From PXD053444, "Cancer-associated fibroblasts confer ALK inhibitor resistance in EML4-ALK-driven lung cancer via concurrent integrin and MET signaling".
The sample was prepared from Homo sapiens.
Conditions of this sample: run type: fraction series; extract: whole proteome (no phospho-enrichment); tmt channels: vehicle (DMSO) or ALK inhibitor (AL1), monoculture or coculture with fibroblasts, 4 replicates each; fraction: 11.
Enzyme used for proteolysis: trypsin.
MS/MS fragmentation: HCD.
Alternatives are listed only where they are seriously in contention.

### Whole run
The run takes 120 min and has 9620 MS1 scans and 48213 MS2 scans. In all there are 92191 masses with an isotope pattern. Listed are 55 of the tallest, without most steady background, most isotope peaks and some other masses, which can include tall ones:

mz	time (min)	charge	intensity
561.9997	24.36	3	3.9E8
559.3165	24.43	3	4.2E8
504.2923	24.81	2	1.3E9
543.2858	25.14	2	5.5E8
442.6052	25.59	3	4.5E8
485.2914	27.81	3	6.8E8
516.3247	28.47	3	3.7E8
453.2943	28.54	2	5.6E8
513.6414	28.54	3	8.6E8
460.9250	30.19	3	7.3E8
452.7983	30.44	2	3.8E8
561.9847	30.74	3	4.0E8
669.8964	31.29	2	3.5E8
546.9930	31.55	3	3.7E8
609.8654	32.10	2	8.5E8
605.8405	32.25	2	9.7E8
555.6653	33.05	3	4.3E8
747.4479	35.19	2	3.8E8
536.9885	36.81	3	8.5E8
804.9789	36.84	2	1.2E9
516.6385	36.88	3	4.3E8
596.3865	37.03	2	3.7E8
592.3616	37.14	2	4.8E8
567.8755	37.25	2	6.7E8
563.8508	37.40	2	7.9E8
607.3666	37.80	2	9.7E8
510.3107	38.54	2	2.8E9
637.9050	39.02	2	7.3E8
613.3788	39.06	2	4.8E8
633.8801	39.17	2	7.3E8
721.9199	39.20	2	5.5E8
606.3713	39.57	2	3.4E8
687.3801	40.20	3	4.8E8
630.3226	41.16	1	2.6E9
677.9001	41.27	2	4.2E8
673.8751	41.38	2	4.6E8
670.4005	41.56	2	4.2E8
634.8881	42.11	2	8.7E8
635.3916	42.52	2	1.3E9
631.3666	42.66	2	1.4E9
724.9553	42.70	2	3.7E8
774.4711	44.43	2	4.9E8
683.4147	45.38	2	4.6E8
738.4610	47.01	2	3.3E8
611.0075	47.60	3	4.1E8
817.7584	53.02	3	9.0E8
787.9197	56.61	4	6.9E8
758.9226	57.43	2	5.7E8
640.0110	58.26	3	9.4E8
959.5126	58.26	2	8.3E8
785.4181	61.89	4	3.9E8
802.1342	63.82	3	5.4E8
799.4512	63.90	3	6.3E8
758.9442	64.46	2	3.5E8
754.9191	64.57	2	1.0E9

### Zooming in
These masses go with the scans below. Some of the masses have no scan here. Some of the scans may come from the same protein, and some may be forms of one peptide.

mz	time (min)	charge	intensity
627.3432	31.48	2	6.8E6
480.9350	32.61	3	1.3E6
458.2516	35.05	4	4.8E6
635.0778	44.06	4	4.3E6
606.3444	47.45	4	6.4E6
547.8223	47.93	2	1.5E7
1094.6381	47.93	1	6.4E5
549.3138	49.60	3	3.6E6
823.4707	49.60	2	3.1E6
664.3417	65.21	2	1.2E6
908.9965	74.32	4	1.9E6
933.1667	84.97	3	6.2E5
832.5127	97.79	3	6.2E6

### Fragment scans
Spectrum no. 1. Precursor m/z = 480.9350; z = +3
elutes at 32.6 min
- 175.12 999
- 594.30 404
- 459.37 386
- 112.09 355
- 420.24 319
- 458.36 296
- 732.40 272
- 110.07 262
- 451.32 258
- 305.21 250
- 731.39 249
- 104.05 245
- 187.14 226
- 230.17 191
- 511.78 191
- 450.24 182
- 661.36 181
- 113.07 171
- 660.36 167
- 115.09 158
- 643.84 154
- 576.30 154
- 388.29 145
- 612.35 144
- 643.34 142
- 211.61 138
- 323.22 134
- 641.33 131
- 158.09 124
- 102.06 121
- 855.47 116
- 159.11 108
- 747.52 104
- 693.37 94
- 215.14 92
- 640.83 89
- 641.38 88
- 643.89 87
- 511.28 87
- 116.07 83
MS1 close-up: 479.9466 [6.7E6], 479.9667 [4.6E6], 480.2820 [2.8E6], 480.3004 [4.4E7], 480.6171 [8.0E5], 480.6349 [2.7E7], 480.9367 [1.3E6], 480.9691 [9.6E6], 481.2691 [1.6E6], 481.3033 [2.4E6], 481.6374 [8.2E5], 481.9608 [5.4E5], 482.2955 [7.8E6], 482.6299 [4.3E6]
ID: (tmtpro)-DSSVAARFQR [confident]
Peak annotations:
mz,ion
112.09,immonium R-NH3
158.09,y1-NH3
175.12,y1
305.21,whole tag
420.24,b1
450.24,y3
511.28,y9^2+
576.30,b3-H2O
594.30,b3
660.36,y5-NH3
693.37,b4
731.39,y6-NH3

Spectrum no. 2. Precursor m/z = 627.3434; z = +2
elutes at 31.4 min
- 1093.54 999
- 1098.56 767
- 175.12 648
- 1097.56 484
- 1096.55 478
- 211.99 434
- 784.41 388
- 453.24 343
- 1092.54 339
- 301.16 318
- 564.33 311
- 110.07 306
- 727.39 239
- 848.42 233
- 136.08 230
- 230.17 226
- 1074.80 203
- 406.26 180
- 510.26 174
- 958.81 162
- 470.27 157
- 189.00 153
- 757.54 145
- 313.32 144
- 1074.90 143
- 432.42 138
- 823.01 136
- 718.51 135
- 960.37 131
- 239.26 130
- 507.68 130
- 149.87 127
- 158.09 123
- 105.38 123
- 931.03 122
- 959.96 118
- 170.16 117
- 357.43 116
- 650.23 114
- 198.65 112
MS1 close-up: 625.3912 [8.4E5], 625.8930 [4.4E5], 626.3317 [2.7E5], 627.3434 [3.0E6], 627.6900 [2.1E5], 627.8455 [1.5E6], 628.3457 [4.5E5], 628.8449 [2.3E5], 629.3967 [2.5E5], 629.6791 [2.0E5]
ID: (tmtpro)-TSAYGPPTR [confident]
Peak annotations:
mz,ion
136.08,immonium Y
158.09,y1-NH3
175.12,y1
406.26,b1
453.24,y4-NH3
470.27,y4
510.26,y5-NH3
564.33,b3
727.39,b4
784.41,b5
848.42,y8

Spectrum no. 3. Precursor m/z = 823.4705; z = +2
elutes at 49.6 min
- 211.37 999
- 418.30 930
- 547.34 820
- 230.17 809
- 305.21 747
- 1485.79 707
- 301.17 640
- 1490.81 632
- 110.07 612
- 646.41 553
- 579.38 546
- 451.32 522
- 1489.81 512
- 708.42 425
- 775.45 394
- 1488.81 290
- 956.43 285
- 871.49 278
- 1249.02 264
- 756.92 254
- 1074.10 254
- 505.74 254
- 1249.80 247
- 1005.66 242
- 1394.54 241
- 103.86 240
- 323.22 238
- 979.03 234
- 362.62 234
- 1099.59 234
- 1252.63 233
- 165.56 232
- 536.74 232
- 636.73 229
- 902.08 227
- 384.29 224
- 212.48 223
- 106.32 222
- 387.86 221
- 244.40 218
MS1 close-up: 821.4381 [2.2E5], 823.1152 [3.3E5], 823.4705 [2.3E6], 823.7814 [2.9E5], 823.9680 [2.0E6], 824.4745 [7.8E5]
ID: (tmtpro)-LEVEYEQK(tmtpro) [confident]
Peak annotations:
mz,ion
305.21,whole tag
418.30,b1
451.32,y1
547.34,b2
579.38,y2
646.41,b3
708.42,y3
775.45,b4
871.49,y4
1099.59,y6

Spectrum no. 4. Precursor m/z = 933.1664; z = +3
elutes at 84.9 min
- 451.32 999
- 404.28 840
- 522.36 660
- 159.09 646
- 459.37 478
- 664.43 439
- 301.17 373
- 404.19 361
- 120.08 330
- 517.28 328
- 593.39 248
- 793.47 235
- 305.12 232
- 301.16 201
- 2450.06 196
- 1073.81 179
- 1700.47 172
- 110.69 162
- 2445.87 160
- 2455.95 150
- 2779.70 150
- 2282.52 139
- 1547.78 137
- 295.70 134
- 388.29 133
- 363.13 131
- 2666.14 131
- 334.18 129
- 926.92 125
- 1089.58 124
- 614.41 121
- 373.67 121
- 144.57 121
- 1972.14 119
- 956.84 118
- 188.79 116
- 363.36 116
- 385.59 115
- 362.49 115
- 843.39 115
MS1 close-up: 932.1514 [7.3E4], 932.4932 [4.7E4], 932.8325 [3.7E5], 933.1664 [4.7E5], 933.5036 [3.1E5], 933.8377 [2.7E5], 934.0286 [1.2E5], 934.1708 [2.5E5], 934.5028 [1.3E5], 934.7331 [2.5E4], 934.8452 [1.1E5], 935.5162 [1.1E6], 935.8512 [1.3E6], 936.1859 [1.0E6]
ID: (tmtpro)-VPLEDTETDELWASLEAAAK(tmtpro) with an M+1 precursor [fairly confident]
Peak annotations:
mz,ion
159.09,immonium W
404.28,b1
451.32,y1
522.36,y2
593.39,y3
664.43,y4
793.47,y5

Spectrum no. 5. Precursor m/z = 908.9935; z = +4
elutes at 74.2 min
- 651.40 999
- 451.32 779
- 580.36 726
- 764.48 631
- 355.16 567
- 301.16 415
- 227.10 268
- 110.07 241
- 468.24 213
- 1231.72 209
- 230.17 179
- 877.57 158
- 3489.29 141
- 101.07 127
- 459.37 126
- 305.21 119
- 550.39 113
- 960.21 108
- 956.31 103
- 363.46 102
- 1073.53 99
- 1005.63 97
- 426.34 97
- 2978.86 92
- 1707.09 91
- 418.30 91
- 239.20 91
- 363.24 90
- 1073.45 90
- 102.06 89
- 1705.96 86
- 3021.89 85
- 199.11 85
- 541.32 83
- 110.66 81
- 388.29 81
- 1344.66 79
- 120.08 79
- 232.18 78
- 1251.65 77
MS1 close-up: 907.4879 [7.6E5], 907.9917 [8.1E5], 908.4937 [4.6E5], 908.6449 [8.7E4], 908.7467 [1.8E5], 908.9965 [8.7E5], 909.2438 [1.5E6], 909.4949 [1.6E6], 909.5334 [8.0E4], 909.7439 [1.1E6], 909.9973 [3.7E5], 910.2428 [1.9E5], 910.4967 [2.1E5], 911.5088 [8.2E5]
ID: (tmtpro)-IEEMAEQERFLLHQETLPEQLLAEK(tmtpro) [fairly confident]
Peak annotations:
mz,ion
101.07,immonium Q
102.06,immonium E
110.07,immonium H
120.08,immonium F
199.11,int(PE-CO)
227.10,int(PE)
305.21,whole tag
355.16,int(PEQ)
418.30,b1
451.32,y1
468.24,int(LPEQ)
580.36,y2
651.40,y3
764.48,y4
877.57,y5
1005.63,y6
1231.72,y8

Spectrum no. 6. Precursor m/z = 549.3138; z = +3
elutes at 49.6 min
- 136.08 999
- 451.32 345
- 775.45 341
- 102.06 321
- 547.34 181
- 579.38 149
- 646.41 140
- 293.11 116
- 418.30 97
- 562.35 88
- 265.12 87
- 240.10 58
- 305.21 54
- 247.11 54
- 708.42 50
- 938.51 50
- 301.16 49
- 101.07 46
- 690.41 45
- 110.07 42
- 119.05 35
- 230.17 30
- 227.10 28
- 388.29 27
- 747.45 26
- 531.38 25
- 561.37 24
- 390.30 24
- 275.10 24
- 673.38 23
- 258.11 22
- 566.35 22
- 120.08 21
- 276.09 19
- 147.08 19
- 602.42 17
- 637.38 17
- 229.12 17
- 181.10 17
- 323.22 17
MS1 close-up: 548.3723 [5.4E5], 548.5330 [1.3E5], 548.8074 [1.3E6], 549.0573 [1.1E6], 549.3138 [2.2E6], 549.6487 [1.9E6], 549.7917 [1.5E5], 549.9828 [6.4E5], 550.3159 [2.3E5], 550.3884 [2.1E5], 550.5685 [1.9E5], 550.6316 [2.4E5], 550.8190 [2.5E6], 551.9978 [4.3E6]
Same neutral mass as scan 3, in a different charge state and at about the same time. Recurring here: that scan's b1, b2, b3, b4, y1, y2 and y3.
ID: (tmtpro)-LEVEYEQK(tmtpro) [confident]
Peak annotations:
mz,ion
101.07,immonium Q
102.06,immonium E
136.08,immonium Y
229.12,int(EV)
240.10,int(EQ-H2O)
258.11,int(EQ)
265.12,int(EY-CO)
275.10,int(EY-H2O)
293.11,int(EY)
305.21,whole tag
390.30,a1
418.30,b1
451.32,y1
547.34,b2
561.37,y2-H2O
562.35,y2-NH3
579.38,y2
646.41,b3
690.41,y3-H2O
708.42,y3
747.45,a4
775.45,b4
938.51,b5

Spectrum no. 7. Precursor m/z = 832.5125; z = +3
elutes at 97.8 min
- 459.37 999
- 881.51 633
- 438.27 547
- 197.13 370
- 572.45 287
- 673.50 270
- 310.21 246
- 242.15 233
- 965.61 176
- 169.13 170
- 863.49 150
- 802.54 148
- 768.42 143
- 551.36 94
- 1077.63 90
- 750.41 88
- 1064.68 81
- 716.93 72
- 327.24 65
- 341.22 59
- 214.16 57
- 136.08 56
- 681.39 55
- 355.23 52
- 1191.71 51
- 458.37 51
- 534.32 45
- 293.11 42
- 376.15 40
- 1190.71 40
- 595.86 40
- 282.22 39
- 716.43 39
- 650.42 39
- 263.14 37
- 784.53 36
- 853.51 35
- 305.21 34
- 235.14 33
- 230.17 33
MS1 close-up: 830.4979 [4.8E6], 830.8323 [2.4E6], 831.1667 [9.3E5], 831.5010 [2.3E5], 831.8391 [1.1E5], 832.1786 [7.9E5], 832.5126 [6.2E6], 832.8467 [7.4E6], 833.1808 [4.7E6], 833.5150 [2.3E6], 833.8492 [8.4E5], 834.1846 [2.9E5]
ID: (tmtpro)-M(ox)RAAVLSGVLLSALHLAIALR [doubtful]
Peak annotations:
mz,ion
305.21,whole tag
716.43,b11^2+
750.41,b4
1064.68,y10

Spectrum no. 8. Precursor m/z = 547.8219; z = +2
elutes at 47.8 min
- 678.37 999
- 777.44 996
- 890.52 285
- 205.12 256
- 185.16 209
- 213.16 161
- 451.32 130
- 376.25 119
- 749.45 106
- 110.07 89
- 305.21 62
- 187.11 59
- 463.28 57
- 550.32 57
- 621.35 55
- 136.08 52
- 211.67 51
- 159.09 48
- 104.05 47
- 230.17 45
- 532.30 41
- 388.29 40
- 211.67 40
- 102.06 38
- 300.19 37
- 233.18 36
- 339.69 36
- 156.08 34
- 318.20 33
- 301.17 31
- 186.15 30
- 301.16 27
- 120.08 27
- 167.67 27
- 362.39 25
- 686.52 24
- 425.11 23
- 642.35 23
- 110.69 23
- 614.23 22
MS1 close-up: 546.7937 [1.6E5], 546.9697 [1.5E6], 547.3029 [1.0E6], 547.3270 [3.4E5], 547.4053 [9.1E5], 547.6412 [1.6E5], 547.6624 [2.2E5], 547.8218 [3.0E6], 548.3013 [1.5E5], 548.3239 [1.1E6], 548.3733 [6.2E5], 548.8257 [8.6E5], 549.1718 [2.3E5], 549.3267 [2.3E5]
ID: (tmtpro)-ASSAGVLVS [confident]
Peak annotations:
mz,ion
185.16,int(VL-CO)
187.11,y2-H2O
205.12,y2
213.16,int(VL)
300.19,y3-H2O
305.21,whole tag
318.20,y3
376.25,b1
463.28,b2
532.30,b3-H2O
550.32,b3
621.35,b4
678.37,b5
749.45,a6
777.44,b6
890.52,b7

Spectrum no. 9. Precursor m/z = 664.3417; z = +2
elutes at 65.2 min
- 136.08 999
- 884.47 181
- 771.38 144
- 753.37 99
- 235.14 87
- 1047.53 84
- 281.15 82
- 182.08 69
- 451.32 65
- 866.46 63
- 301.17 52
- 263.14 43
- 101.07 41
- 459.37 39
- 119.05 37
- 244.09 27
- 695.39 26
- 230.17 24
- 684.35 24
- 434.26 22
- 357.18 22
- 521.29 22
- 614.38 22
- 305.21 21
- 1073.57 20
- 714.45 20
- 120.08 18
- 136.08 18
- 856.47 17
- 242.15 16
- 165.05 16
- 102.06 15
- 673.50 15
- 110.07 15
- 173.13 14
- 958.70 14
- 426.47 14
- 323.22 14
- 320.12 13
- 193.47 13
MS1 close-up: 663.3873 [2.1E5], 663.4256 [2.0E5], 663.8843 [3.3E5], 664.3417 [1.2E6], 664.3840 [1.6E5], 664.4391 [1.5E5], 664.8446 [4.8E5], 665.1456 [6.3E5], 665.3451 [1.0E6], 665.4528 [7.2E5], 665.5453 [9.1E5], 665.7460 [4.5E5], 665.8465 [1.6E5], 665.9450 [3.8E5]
ID: (tmtpro)-ESYSIYVY [confident]
Peak annotations:
mz,ion
102.06,immonium E
136.08,immonium Y
182.08,y1
263.14,y2-H2O
281.15,y2
305.21,whole tag
434.26,b1
521.29,b2
684.35,b3
753.37,b4-H2O
771.38,b4
856.47,a5
866.46,b5-H2O
884.47,b5
1047.53,b6

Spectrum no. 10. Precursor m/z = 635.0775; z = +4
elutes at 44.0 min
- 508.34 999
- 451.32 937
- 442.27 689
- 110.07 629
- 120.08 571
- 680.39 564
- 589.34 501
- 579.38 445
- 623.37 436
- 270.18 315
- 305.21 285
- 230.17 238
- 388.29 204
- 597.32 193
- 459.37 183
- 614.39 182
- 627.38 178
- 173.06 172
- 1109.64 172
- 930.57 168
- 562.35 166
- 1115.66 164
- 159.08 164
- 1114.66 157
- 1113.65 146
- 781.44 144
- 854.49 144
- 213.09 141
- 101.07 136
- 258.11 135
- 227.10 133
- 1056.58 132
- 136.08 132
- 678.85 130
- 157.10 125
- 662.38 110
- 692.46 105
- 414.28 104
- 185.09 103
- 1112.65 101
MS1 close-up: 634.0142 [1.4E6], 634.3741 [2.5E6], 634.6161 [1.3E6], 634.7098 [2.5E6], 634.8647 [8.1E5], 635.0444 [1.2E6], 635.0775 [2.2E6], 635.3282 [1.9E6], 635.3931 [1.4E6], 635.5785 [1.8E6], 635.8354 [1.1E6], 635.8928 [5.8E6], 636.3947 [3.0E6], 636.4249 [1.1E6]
ID: (tmtpro)-HFPEAGIHYPDSTTGDGK(tmtpro) [confident]
Peak annotations:
mz,ion
110.07,immonium H
120.08,immonium F
136.08,immonium Y
159.08,int(TG)
173.06,int(GD)
185.09,int(PD-CO)
213.09,int(PD)
227.10,int(PE)
258.11,int(EAG)
305.21,whole tag
414.28,a1
442.27,b1
451.32,y1
508.34,y2
589.34,b2
597.32,b8^2+
623.37,y3
662.38,y4-H2O
678.85,b9^2+
680.39,y4
781.44,y5
1056.58,b7

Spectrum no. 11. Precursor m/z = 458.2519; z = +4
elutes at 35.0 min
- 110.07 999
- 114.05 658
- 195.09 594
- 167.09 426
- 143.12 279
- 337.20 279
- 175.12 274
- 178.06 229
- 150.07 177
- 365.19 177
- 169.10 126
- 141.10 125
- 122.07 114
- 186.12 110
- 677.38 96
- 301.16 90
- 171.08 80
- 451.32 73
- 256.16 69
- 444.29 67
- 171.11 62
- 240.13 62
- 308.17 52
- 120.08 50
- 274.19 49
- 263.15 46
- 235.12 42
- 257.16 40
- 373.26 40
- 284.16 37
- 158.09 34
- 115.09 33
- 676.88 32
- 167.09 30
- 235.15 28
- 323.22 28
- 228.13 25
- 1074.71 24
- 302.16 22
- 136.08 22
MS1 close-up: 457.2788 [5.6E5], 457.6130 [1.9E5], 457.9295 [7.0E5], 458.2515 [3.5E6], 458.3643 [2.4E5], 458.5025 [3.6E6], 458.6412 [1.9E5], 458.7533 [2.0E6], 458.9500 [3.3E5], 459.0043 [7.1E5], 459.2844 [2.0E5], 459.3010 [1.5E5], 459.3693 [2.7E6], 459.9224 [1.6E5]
ID: (ac)-AGLGHPAAFGRATHAVVR [confident]
Peak annotations:
mz,ion
110.07,immonium H
114.05,b1
120.08,immonium F
141.10,int(PA-CO)
143.12,int(GL-CO)
158.09,y1-NH3
167.09,int(GH-CO)
169.10,int(PA)
171.08,b2
171.11,int(GL)
175.12,y1
195.09,int(GH)
228.13,int(GLG)
235.12,int(HP)
240.13,int(PAA)
256.16,a3
257.16,y2-NH3
274.19,y2
284.16,b3
308.17,int(LGH)
365.19,int(GLGH)
373.26,y3
444.29,y4
676.88,y13^2+

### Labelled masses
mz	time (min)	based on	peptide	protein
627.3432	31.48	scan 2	(tmtpro)-TSAYGPPTR	WBP11
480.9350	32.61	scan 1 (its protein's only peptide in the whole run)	(tmtpro)-DSSVAARFQR	NUDT21 (rests on one peptide)
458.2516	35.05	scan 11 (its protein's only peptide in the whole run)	(ac)-AGLGHPAAFGRATHAVVR	DDAH1 (rests on one peptide)
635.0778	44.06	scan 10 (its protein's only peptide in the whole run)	(tmtpro)-HFPEAGIHYPDSTTGDGK(tmtpro)	NDUFA10 (rests on one peptide)
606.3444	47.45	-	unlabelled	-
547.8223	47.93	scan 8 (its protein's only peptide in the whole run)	(tmtpro)-ASSAGVLVS	PFDN2 (rests on one peptide)
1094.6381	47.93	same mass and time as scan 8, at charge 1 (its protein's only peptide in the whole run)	(tmtpro)-ASSAGVLVS	PFDN2 (rests on one peptide)
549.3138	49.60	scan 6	(tmtpro)-LEVEYEQK(tmtpro)	WBP11
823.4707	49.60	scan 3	(tmtpro)-LEVEYEQK(tmtpro)	WBP11
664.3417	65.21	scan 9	(tmtpro)-ESYSIYVY	H2BC11 (or a close relative)
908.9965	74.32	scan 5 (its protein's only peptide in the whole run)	(tmtpro)-IEEMAEQERFLLHQETLPEQLLAEK(tmtpro)	NUP133 (rests on one peptide)
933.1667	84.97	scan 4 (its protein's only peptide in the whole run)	(tmtpro)-VPLEDTETDELWASLEAAAK(tmtpro) with an M+1 precursor	WDR74 (rests on one peptide)
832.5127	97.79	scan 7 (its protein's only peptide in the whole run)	(tmtpro)-M(ox)RAAVLSGVLLSALHLAIALR (only a guess)	ADCY5, if the peptide is right (rests on one peptide)

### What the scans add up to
- Scans 2, 3 and 6: 2 peptides of WW domain-binding protein 11 (WBP11, Q9Y2W2). These scans cover residues 110-117 and 170-178 of its 641 residues.